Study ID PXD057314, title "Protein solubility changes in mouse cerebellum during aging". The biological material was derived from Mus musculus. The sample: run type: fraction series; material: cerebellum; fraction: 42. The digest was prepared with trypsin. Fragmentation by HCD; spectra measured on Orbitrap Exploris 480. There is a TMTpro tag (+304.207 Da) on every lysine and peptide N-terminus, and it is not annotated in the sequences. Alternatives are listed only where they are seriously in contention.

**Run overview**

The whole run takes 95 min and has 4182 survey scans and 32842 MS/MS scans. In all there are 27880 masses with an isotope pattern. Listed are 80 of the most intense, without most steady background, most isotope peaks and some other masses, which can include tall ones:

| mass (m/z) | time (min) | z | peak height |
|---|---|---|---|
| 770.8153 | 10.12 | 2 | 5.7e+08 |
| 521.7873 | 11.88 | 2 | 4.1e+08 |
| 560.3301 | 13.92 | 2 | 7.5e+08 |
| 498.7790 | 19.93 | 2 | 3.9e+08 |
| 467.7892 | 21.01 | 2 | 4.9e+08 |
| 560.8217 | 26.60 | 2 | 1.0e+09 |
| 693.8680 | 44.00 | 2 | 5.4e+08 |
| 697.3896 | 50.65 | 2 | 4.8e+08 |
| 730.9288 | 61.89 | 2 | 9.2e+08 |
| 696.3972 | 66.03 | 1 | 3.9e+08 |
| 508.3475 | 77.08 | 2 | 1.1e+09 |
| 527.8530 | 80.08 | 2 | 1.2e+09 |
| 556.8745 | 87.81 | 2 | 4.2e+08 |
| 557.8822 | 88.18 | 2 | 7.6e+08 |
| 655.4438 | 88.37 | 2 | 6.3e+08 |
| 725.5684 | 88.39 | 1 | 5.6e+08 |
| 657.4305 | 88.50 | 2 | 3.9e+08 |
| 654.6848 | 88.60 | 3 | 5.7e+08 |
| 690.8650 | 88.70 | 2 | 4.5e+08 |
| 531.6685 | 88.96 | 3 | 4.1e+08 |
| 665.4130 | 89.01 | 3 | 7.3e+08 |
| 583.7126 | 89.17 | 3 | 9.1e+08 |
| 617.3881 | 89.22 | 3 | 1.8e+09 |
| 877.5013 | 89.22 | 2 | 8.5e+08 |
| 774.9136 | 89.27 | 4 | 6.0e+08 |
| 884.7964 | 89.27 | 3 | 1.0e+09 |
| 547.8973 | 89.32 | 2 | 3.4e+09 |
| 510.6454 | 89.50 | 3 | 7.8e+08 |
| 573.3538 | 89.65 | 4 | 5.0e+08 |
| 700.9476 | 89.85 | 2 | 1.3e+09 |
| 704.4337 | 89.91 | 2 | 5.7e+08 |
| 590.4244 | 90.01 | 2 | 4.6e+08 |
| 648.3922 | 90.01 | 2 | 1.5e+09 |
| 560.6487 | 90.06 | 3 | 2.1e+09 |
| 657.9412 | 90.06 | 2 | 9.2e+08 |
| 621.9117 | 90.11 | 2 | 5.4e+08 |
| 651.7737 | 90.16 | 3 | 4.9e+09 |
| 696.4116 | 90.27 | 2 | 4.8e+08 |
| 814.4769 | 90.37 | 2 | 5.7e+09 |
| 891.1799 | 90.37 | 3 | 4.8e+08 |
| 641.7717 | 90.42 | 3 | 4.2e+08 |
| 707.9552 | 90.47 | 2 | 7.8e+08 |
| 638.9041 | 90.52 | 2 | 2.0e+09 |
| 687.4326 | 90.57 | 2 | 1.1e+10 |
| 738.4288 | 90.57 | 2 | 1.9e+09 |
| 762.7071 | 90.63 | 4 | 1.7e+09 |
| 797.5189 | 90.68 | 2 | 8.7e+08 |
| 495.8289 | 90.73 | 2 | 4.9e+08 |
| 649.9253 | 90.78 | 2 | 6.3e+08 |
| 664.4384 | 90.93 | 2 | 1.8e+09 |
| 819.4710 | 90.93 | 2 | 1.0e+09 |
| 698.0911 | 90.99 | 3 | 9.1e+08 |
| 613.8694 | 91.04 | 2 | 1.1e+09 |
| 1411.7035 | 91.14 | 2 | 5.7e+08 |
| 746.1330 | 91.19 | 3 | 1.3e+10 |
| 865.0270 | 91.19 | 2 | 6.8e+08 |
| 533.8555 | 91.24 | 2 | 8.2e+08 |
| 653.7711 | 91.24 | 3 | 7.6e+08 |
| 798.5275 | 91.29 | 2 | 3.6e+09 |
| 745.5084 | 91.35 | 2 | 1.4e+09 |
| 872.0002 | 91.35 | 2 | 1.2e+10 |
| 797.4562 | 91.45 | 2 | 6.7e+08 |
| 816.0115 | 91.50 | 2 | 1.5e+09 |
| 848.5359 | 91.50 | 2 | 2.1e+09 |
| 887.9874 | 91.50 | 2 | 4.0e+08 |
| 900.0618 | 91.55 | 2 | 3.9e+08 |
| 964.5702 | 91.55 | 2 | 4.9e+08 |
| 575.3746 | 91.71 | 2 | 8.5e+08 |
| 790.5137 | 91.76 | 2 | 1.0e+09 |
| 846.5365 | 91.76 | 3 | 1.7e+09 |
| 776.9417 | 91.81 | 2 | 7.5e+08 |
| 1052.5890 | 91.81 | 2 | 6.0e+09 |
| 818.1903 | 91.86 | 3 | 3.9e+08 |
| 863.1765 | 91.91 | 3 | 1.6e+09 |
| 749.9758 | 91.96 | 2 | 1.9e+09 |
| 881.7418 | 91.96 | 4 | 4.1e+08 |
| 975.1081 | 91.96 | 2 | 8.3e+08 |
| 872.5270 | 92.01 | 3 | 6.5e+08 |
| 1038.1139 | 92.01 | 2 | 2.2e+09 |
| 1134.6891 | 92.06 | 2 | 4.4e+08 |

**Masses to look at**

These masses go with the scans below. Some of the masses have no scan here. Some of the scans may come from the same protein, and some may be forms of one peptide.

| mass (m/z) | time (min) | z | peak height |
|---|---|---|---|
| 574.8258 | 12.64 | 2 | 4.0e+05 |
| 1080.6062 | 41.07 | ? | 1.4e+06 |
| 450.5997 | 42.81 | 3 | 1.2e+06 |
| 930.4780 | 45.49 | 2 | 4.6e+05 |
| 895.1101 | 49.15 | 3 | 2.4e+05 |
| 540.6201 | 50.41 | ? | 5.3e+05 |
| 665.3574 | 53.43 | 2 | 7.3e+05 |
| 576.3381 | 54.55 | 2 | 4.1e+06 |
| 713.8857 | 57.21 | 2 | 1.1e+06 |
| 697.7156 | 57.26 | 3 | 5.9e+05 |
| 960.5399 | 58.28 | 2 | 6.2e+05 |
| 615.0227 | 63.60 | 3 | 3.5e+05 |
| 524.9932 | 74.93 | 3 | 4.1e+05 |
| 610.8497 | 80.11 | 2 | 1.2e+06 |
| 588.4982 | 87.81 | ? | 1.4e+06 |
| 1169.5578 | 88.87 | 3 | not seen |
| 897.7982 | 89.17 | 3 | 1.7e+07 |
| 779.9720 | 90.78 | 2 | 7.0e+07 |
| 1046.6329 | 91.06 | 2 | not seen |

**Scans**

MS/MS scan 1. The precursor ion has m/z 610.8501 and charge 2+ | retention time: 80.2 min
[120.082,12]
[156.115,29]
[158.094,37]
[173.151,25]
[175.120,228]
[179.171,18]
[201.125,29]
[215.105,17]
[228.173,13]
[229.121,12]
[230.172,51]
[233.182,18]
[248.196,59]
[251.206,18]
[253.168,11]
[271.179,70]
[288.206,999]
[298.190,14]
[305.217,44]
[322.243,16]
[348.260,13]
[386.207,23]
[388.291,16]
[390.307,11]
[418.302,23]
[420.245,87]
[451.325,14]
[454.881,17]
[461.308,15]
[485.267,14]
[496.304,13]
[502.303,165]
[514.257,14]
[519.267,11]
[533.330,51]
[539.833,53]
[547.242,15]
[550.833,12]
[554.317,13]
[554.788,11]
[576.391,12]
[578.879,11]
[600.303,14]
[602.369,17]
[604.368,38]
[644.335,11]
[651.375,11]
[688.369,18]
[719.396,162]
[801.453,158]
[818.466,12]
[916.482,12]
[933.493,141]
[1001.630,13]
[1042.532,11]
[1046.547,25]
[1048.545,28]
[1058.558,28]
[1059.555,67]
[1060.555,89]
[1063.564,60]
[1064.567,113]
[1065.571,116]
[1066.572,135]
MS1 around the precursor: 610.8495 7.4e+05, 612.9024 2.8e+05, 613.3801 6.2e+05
Candidate sequences:
* DLADVDLR: 99%
Fragment annotation:
175.120  y1
288.206  y2
502.303  y4
688.369  y6
801.453  y7
420.245  b1
533.330  b2
604.368  b3
719.396  b4
818.466  b5
933.493  b6
158.094  y1-NH3
271.179  y2-NH3
386.207  y3-NH3
600.303  y5-NH3
201.125  int. DL-CO
215.105  int. DV
229.121  int. DL
305.217  whole tag

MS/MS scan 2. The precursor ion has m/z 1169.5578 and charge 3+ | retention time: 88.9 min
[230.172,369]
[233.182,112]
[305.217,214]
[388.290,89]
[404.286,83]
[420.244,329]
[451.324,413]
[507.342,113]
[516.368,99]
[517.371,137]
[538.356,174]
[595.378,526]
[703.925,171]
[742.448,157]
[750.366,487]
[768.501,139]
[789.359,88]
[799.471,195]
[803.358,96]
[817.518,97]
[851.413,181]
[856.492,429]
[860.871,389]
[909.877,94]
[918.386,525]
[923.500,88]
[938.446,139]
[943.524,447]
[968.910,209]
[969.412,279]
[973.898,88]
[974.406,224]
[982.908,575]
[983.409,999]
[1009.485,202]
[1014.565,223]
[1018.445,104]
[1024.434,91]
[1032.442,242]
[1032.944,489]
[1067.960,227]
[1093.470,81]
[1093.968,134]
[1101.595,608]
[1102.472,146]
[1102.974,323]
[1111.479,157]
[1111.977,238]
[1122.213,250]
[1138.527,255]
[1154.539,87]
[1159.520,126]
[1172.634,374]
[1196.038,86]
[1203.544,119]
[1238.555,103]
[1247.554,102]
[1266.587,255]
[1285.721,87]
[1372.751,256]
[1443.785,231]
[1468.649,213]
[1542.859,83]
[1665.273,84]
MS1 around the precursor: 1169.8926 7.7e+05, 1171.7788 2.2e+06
Candidate sequences:
* DSQDTSAEQSDHDDEVASLASASGGFGSK: 99%
Fragment annotation:
451.324  y1
538.356  y2
595.378  y3
742.448  y4
799.471  y5
856.492  y6
943.524  y7
1014.565  y8
1101.595  y9
1172.634  y10
1285.721  y11
1372.751  y12
1443.785  y13
1542.859  y14
420.244  b1
750.366  b4
851.413  b5
938.446  b6
1009.485  b7
1138.527  b8
1266.587  b9
1468.649  b11
803.358  b12++
860.871  b13++
918.386  b14++
982.908  b15++
1032.442  b16++
1067.960  b17++
1111.479  b18++
1203.544  b20++
909.877  b14-NH3++
973.898  b15-H2O++
1102.472  b18-H2O++
1102.974  b18-NH3++
305.217  whole tag
983.409  b15++ M+1
1032.944  b16++ M+1
1111.977  b18++ M+1

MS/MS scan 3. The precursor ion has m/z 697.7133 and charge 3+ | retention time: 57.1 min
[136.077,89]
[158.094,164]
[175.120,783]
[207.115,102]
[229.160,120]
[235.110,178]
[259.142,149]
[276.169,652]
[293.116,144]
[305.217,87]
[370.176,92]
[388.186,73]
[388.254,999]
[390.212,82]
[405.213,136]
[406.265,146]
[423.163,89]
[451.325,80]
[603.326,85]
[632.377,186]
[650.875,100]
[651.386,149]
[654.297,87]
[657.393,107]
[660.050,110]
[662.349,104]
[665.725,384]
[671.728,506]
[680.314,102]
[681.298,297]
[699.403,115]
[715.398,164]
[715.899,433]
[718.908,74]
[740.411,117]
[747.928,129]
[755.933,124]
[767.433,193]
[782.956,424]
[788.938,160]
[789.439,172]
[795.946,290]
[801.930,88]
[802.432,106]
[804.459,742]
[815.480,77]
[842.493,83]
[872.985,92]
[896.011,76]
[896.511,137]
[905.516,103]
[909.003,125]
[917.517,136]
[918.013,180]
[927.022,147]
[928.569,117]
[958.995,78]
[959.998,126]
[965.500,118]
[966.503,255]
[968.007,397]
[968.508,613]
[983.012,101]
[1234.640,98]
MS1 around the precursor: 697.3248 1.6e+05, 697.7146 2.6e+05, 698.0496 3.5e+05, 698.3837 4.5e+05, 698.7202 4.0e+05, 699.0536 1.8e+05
Candidate sequences:
* GQGDESERIVINVGGTR: 99%
Fragment annotation:
175.120  y1
276.169  y2
390.212  y4
603.326  y6
815.480  y8
928.569  y9
650.875  y12++
715.398  y13++
662.349  b4
801.930  b12++
158.094  y1-NH3
259.142  y2-NH3
305.217  whole tag
802.432  b12++ M+1

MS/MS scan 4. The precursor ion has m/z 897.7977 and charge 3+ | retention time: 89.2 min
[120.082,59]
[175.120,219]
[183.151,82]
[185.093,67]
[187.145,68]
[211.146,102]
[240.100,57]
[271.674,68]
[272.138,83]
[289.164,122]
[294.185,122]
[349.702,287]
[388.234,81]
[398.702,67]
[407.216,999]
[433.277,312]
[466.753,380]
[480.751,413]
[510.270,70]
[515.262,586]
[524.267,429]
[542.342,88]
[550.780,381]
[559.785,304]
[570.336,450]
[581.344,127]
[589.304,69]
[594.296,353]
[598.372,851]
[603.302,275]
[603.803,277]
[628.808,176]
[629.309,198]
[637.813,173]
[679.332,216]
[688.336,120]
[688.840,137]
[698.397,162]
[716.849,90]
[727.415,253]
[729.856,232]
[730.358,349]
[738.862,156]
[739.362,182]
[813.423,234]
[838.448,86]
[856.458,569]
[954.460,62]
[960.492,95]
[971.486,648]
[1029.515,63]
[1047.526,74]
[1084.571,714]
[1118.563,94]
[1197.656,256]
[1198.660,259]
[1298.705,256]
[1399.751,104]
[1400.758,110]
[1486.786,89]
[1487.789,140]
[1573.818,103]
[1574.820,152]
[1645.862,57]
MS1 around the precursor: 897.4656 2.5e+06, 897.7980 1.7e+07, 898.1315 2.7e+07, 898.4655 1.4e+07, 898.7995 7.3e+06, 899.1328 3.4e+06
Candidate sequences:
* QHQDFSASSTTILDEEPIVNR: 99%
Fragment annotation:
175.120  y1
289.164  y2
388.234  y3
598.372  y5
727.415  y6
856.458  y7
971.486  y8
1084.571  y9
1197.656  y10
1298.705  y11
1399.751  y12
1486.786  y13
1573.818  y14
433.277  b1
570.336  b2
698.397  b3
349.702  b3++
813.423  b4
407.216  b4++
960.492  b5
480.751  b5++
1047.526  b6
524.267  b6++
1118.563  b7
559.785  b7++
603.302  b8++
272.138  y2-NH3
581.344  y5-NH3
838.448  y7-H2O
954.460  y8-NH3
398.702  b4-NH3++
1029.515  b6-H2O
515.262  b6-H2O++
550.780  b7-H2O++
594.296  b8-H2O++
637.813  b9-H2O++
688.336  b10-H2O++
738.862  b11-H2O++
542.342  a2
183.151  int. PI-CO
211.146  int. PI
120.082  imm(F)
603.803  b8++ M+1
688.840  b10-H2O++ M+1
739.362  b11-H2O++ M+1
1198.660  y10 M+1
1400.758  y12 M+1
1487.789  y13 M+1
1574.820  y14 M+1

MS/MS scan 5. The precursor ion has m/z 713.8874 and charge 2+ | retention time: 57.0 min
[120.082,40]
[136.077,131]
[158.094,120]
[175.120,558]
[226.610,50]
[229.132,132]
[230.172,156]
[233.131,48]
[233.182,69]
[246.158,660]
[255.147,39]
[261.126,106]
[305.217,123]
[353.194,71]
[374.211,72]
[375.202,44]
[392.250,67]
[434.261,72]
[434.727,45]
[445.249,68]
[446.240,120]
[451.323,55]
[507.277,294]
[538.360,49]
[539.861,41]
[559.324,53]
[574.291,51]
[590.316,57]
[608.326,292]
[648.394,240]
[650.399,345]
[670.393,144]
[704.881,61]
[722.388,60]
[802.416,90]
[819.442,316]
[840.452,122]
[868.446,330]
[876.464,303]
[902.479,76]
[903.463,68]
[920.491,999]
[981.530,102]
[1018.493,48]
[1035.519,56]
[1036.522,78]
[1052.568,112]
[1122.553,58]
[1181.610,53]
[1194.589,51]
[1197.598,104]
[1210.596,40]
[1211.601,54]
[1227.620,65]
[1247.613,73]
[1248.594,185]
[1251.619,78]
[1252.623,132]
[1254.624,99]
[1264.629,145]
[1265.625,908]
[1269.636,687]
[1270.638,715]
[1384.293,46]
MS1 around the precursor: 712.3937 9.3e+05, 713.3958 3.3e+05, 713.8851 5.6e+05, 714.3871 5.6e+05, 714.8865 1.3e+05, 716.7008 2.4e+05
Candidate sequences:
* SDTPYLAEAR: 99%
Fragment annotation:
175.120  y1
246.158  y2
375.202  y3
446.240  y4
559.324  y5
722.388  y6
819.442  y7
920.491  y8
1035.519  y9
392.250  b1
507.277  b2
608.326  b3
868.446  b5
981.530  b6
1052.568  b7
1181.610  b8
158.094  y1-NH3
229.132  y2-NH3
802.416  y7-NH3
902.479  y8-H2O
903.463  y8-NH3
1018.493  y9-NH3
590.316  b3-H2O
840.452  a5
704.881  p-H2O++
233.131  int. PY-CO
261.126  int. PY
374.211  int. PYL
445.249  int. PYLA
574.291  int. PYLAE
136.077  imm(Y)
305.217  whole tag

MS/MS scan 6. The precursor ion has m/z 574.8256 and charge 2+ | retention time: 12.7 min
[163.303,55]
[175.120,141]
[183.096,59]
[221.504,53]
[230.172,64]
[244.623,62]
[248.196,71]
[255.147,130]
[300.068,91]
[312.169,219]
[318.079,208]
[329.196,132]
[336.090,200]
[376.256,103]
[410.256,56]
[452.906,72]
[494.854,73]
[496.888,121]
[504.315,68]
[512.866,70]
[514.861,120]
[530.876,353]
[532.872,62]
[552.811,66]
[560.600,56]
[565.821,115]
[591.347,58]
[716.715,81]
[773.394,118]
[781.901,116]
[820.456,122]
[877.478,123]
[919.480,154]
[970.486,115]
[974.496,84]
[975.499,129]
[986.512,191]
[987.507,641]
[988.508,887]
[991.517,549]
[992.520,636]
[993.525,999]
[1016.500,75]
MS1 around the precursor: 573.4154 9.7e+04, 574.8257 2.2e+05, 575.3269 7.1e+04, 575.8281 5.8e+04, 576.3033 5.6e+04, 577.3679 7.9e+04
Candidate sequences:
* AGASTQGPR: 99%
Fragment annotation:
175.120  y1
329.196  y3
773.394  y8
376.256  b1
504.315  b3
591.347  b4
820.456  b6
877.478  b7
255.147  y2-NH3
312.169  y3-NH3
565.821  p-H2O++

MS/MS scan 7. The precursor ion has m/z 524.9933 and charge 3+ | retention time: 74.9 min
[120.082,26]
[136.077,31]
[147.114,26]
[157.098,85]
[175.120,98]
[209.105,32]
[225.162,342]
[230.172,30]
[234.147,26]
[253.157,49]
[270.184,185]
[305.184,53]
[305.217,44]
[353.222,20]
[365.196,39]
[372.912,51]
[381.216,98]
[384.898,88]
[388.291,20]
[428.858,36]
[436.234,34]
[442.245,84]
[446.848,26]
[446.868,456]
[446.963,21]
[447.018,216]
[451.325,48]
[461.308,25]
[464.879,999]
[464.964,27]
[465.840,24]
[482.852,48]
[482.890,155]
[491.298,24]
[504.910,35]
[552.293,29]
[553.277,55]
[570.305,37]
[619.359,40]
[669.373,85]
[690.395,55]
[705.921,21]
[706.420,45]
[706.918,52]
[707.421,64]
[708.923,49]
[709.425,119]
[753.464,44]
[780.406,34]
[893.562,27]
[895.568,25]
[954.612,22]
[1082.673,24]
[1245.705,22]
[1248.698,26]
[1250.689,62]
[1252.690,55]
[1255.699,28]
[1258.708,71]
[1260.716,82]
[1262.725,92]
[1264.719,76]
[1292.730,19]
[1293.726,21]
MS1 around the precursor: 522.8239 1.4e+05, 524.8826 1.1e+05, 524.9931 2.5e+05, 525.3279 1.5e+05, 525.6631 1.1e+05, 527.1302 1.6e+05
Candidate sequences:
* WQAIYKR: 90%
Fragment annotation:
175.120  y1
954.612  y5
1082.673  y6
491.298  b1
619.359  b2
690.395  b3
753.464  y3-NH3
136.077  imm(Y)
305.217  whole tag

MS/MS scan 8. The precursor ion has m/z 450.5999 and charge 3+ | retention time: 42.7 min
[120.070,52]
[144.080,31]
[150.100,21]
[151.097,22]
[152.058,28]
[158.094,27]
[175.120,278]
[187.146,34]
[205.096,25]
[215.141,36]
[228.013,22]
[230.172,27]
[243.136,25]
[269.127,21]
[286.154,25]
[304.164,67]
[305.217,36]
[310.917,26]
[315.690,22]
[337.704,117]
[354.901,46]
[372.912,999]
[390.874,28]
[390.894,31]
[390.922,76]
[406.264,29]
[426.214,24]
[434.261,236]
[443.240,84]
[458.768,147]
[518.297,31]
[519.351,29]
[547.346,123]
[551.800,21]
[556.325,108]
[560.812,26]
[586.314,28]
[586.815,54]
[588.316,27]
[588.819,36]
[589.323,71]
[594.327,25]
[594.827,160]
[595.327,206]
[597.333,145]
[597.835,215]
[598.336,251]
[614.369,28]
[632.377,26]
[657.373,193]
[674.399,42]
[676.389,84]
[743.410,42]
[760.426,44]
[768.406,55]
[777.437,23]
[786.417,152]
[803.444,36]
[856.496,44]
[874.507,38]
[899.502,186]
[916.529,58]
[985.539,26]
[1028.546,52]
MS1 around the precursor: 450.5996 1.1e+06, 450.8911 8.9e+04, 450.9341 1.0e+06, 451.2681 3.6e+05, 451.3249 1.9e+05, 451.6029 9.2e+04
Candidate sequences:
* ELETLRER: 99%
Fragment annotation:
175.120  y1
304.164  y2
674.399  y5
337.704  y5++
803.444  y6
916.529  y7
458.768  y7++
434.261  b1
547.346  b2
676.389  b3
777.437  b4
158.094  y1-NH3
286.154  y2-H2O
443.240  y3-NH3
556.325  y4-NH3
657.373  y5-NH3
786.417  y6-NH3
899.502  y7-NH3
406.264  a1
519.351  a2
305.217  whole tag

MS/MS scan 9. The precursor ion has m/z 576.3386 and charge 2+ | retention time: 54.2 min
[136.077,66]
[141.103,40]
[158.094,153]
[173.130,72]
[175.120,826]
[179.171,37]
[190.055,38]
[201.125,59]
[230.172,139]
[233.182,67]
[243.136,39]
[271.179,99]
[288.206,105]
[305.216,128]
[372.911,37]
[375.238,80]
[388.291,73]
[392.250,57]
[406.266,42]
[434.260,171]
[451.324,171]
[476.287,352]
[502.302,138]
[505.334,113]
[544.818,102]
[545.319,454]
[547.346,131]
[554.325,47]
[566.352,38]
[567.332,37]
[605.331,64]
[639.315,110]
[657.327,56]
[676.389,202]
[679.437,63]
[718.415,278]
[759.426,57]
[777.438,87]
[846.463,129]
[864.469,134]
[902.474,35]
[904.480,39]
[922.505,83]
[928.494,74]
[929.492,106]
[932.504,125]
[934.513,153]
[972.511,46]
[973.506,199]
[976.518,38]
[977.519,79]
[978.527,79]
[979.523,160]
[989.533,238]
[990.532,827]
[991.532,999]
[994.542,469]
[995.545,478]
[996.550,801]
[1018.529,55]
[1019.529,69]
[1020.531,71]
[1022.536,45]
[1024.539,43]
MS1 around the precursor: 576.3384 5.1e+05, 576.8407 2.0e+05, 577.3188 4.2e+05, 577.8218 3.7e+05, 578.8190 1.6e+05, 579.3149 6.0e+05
Candidate sequences:
* ELETSLR: 99%
Fragment annotation:
175.120  y1
288.206  y2
375.238  y3
476.287  y4
605.331  y5
718.415  y6
434.260  b1
547.346  b2
676.389  b3
777.438  b4
864.469  b5
158.094  y1-NH3
271.179  y2-NH3
759.426  b4-H2O
846.463  b5-H2O
406.266  a1
567.332  p-H2O++
305.216  whole tag

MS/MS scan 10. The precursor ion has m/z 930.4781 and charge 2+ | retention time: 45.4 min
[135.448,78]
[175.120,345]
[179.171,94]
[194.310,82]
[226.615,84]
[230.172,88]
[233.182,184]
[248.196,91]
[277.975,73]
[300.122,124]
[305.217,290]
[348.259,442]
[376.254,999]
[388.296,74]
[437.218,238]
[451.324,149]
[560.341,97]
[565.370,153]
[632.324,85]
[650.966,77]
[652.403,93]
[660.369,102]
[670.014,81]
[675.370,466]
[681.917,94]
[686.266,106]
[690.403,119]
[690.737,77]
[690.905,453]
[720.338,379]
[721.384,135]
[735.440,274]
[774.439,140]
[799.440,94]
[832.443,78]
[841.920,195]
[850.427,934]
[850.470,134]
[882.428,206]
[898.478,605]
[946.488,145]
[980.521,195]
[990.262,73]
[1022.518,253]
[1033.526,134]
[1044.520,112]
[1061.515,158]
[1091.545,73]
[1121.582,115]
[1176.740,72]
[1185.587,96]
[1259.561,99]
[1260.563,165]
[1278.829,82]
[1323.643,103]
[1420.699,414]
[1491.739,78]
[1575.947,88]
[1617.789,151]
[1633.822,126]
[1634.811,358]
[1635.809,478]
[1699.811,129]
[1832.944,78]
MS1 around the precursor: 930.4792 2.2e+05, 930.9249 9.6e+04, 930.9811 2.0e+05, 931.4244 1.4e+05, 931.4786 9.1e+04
Candidate sequences:
* APSDVGDDM[Oxidation]SNK: 99%
Fragment annotation:
451.324  y1
565.370  y2
652.403  y3
799.440  y4
1185.587  y8
376.254  b1
560.341  b3
675.370  b4
774.439  b5
946.488  b7
1061.515  b8
735.440  y4-CH4SO
850.470  y5-CH4SO
1022.518  y7-CH4SO
1121.582  y8-CH4SO
1323.643  y10-CH4SO
1420.699  y11-CH4SO
348.259  a1
1033.526  a8
898.478  p-CH4SO++
300.122  int. PSD
305.217  whole tag

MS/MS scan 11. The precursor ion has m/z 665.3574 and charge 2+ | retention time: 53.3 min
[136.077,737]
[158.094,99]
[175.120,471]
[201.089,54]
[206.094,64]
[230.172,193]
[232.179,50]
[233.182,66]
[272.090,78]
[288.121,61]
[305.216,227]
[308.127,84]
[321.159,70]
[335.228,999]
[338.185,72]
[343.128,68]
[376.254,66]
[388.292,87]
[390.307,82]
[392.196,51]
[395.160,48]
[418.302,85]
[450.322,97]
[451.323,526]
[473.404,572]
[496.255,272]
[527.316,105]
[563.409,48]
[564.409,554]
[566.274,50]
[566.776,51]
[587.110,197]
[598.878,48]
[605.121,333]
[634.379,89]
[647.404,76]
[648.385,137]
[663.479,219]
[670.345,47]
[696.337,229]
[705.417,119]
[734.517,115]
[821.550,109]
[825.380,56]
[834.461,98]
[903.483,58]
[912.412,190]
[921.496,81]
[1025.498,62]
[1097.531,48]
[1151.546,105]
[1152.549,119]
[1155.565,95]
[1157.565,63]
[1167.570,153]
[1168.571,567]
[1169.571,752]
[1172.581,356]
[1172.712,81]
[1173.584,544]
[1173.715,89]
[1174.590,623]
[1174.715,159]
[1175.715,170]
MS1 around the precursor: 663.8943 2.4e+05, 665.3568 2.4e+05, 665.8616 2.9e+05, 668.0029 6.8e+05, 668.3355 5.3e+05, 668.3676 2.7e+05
Candidate sequences:
* ISEAESAYR: 99%
Fragment annotation:
175.120  y1
338.185  y2
496.255  y4
696.337  y6
825.380  y7
912.412  y8
418.302  b1
634.379  b3
705.417  b4
834.461  b5
921.496  b6
158.094  y1-NH3
321.159  y2-NH3
392.196  y3-NH3
903.483  b6-H2O
390.307  a1
288.121  int. SEA
136.077  imm(Y)
305.216  whole tag

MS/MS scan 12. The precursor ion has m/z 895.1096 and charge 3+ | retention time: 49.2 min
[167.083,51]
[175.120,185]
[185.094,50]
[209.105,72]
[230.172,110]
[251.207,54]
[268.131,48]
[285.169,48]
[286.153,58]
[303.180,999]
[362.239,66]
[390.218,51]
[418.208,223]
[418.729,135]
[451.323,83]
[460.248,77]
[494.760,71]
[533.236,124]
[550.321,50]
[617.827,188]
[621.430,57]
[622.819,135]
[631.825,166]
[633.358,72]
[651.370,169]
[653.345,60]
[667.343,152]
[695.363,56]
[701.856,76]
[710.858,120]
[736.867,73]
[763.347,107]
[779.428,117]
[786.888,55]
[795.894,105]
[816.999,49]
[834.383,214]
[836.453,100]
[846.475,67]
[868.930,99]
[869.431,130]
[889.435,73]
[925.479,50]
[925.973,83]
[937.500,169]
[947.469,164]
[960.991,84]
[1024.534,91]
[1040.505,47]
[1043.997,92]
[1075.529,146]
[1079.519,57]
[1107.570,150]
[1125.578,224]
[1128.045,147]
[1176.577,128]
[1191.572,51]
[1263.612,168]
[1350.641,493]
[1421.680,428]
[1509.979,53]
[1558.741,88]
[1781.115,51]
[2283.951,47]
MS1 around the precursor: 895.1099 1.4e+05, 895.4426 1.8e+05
Candidate sequences:
* GTSTQGTSTHASSTQLAMVDDQR: 99%
Fragment annotation:
175.120  y1
303.180  y2
418.208  y3
533.236  y4
763.347  y6
834.383  y7
947.469  y8
1075.529  y9
1176.577  y10
1263.612  y11
1350.641  y12
1421.680  y13
1558.741  y14
362.239  b1
550.321  b3
651.370  b4
779.428  b5
836.453  b6
937.500  b7
1024.534  b8
1125.578  b9
631.825  b10++
667.343  b11++
710.858  b12++
868.930  b15++
925.479  b16++
960.991  b17++
285.169  y2-H2O
286.153  y2-NH3
633.358  b4-H2O
1107.570  b9-H2O
622.819  b10-H2O++
701.856  b12-H2O++
795.894  b14-H2O++
889.435  p-NH3+++
209.105  int. HA
869.431  b15++ M+1
925.973  b16++ M+1

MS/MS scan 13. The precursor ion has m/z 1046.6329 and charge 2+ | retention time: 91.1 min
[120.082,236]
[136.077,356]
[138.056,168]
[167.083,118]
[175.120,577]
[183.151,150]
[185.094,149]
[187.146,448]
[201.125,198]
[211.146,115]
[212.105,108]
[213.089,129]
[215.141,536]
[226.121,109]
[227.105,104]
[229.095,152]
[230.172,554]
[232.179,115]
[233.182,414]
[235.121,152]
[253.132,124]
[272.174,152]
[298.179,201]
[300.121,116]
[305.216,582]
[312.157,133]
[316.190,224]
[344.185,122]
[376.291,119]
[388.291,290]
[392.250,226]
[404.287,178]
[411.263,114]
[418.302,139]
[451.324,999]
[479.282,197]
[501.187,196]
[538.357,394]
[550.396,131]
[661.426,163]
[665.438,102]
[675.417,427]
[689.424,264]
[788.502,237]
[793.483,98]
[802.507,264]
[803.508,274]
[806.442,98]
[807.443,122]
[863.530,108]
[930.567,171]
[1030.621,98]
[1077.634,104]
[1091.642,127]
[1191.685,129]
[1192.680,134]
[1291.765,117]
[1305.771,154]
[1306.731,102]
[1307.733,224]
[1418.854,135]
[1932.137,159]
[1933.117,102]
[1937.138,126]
Candidate sequences:
* SSPLIQFNLLHSK: 99%
Fragment annotation:
451.324  y1
538.357  y2
675.417  y3
788.502  y4
392.250  b1
479.282  b2
689.424  b4
802.507  b5
930.567  b6
1077.634  b7
1191.685  b8
661.426  a4
298.179  int. SPL
411.263  int. SPLI
120.082  imm(F)
305.216  whole tag
803.508  b5 M+1
1192.680  b8 M+1

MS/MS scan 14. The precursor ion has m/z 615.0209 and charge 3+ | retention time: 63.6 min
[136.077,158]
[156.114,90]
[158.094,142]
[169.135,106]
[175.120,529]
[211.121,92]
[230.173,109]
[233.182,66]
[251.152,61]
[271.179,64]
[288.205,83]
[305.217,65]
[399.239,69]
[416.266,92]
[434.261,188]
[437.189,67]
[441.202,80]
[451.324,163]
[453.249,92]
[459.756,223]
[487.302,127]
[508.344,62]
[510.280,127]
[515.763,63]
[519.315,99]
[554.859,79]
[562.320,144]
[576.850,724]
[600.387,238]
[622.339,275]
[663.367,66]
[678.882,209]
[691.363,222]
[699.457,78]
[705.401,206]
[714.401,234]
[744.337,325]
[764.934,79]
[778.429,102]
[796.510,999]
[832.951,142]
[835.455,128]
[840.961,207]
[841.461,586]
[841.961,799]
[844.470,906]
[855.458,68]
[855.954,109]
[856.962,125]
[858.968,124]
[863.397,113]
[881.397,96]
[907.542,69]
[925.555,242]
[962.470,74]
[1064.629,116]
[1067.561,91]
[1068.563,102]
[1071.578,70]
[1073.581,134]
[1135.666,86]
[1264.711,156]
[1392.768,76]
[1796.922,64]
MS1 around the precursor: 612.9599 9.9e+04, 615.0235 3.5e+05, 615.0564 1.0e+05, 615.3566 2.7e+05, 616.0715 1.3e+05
Candidate sequences:
* EQEAREPVLAQLR: 99%
Fragment annotation:
175.120  y1
288.205  y2
416.266  y3
487.302  y4
600.387  y5
699.457  y6
796.510  y7
925.555  y8
576.850  y10++
705.401  y12++
434.261  b1
562.320  b2
691.363  b3
459.756  b5++
622.339  b8++
678.882  b9++
714.401  b10++
778.429  b11++
158.094  y1-NH3
271.179  y2-NH3
399.239  y3-NH3
907.542  y8-H2O
1064.629  y9-NH3
1135.666  y10-NH3
1264.711  y11-NH3
1392.768  y12-NH3
515.763  b6-NH3++
663.367  a3
305.217  whole tag

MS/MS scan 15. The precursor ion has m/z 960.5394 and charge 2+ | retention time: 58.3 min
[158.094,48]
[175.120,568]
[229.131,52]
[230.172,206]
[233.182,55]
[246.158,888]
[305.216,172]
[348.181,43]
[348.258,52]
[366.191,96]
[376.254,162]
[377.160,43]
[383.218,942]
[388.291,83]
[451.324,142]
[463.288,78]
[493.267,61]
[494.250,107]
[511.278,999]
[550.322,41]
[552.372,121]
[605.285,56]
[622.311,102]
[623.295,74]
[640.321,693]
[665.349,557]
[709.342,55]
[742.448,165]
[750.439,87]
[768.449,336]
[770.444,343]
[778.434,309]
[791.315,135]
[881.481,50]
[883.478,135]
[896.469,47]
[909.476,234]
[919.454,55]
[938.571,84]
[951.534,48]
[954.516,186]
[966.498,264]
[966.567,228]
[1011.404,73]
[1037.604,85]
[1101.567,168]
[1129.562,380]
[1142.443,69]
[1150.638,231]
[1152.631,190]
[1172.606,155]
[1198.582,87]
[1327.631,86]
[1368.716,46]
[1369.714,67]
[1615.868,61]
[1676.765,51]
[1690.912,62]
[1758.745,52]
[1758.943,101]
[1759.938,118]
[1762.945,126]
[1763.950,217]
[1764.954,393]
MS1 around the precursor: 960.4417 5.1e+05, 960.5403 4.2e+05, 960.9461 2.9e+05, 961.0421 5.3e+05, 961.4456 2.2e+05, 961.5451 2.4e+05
Candidate sequences:
* FMQRGLDSETK: 90%
Fragment annotation:
451.324  y1
552.372  y2
768.449  y4
883.478  y5
1037.604  b6
1152.631  b7
1368.716  b9
750.439  y4-H2O
951.534  p-H2O++
305.216  whole tag
1369.714  b9 M+1

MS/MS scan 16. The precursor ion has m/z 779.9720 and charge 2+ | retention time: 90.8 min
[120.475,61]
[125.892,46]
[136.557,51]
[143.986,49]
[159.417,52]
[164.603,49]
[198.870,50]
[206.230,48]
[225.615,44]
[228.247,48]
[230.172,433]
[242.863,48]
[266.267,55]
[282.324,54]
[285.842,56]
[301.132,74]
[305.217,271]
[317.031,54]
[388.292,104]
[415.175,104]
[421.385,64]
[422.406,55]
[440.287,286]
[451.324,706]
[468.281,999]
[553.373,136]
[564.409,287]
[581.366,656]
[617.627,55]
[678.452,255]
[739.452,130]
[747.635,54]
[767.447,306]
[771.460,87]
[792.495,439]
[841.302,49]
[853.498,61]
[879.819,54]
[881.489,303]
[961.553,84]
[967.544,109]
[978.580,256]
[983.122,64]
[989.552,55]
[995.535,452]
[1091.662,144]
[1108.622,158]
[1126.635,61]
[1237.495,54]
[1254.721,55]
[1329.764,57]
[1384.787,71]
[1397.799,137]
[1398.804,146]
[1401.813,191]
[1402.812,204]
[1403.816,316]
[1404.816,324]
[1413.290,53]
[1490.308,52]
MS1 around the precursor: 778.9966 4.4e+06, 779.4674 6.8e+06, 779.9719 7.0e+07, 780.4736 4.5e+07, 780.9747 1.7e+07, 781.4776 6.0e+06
Candidate sequences:
* YLWNNIK: 99%
Fragment annotation:
451.324  y1
564.409  y2
678.452  y3
792.495  y4
978.580  y5
1091.662  y6
468.281  b1
581.366  b2
767.447  b3
881.489  b4
995.535  b5
1108.622  b6
961.553  y5-NH3
440.287  a1
553.373  a2
739.452  a3
853.498  a4
967.544  a5
771.460  p-NH3++
301.132  int. WN
415.175  int. WNN
305.217  whole tag

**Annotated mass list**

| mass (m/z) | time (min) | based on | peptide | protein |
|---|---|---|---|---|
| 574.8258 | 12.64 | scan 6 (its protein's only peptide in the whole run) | AGASTQGPR | Ksr1 (rests on one peptide) |
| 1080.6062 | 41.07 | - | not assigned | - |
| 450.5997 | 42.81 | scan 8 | ELETLRER | Fmnl1 |
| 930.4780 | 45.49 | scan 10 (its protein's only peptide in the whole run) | APSDVGDDM[Oxidation]SNK | Sdc4 (rests on one peptide) |
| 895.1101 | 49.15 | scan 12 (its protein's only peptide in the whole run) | GTSTQGTSTHASSTQLAMVDDQR | Fzd3 (rests on one peptide) |
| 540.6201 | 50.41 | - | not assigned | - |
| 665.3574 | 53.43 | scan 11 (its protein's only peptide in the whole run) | ISEAESAYR | Tmtc2 (rests on one peptide) |
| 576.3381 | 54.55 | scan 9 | ELETSLR | Fmnl1 |
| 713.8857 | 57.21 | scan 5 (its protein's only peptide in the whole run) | SDTPYLAEAR | Phactr1 (rests on one peptide) |
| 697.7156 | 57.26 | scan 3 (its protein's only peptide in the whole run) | GQGDESERIVINVGGTR | Kcnc1 (rests on one peptide) |
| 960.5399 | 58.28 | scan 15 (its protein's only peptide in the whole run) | FMQRGLDSETK | Mphosph6 (rests on one peptide) |
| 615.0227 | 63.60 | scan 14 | EQEAREPVLAQLR | Edc4 |
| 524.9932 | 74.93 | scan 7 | WQAIYKR | Capns1 |
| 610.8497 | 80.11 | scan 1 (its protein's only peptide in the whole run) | DLADVDLR | Arhgap35 (rests on one peptide) |
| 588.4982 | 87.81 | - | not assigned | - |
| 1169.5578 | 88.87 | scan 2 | DSQDTSAEQSDHDDEVASLASASGGFGSK | Edc4 |
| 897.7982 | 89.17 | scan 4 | QHQDFSASSTTILDEEPIVNR | Sart1 |
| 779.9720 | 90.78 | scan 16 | YLWNNIK | Capns1 (or a close relative) |
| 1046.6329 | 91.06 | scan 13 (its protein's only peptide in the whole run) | SSPLIQFNLLHSK | Ap2a2 (rests on one peptide) |

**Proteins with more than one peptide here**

- Scans 2 and 14: 2 peptides of Enhancer of mRNA-decapping protein 4 (Edc4, Q3UJB9). These scans cover residues 875-903 and 1168-1180 of its 1406 residues.
- Scans 7 and 16: 2 peptides of Calpain small subunit 1 (Capns1, O88456). These scans cover residues 166-172 and 174-180 of its 268 residues. 1 of the peptides could also come from a close relative.
- Scans 8 and 9: 2 peptides of Formin-like protein 1 (Fmnl1, Q9JL26). These scans cover residues 123-129 and 438-445 of its 1094 residues.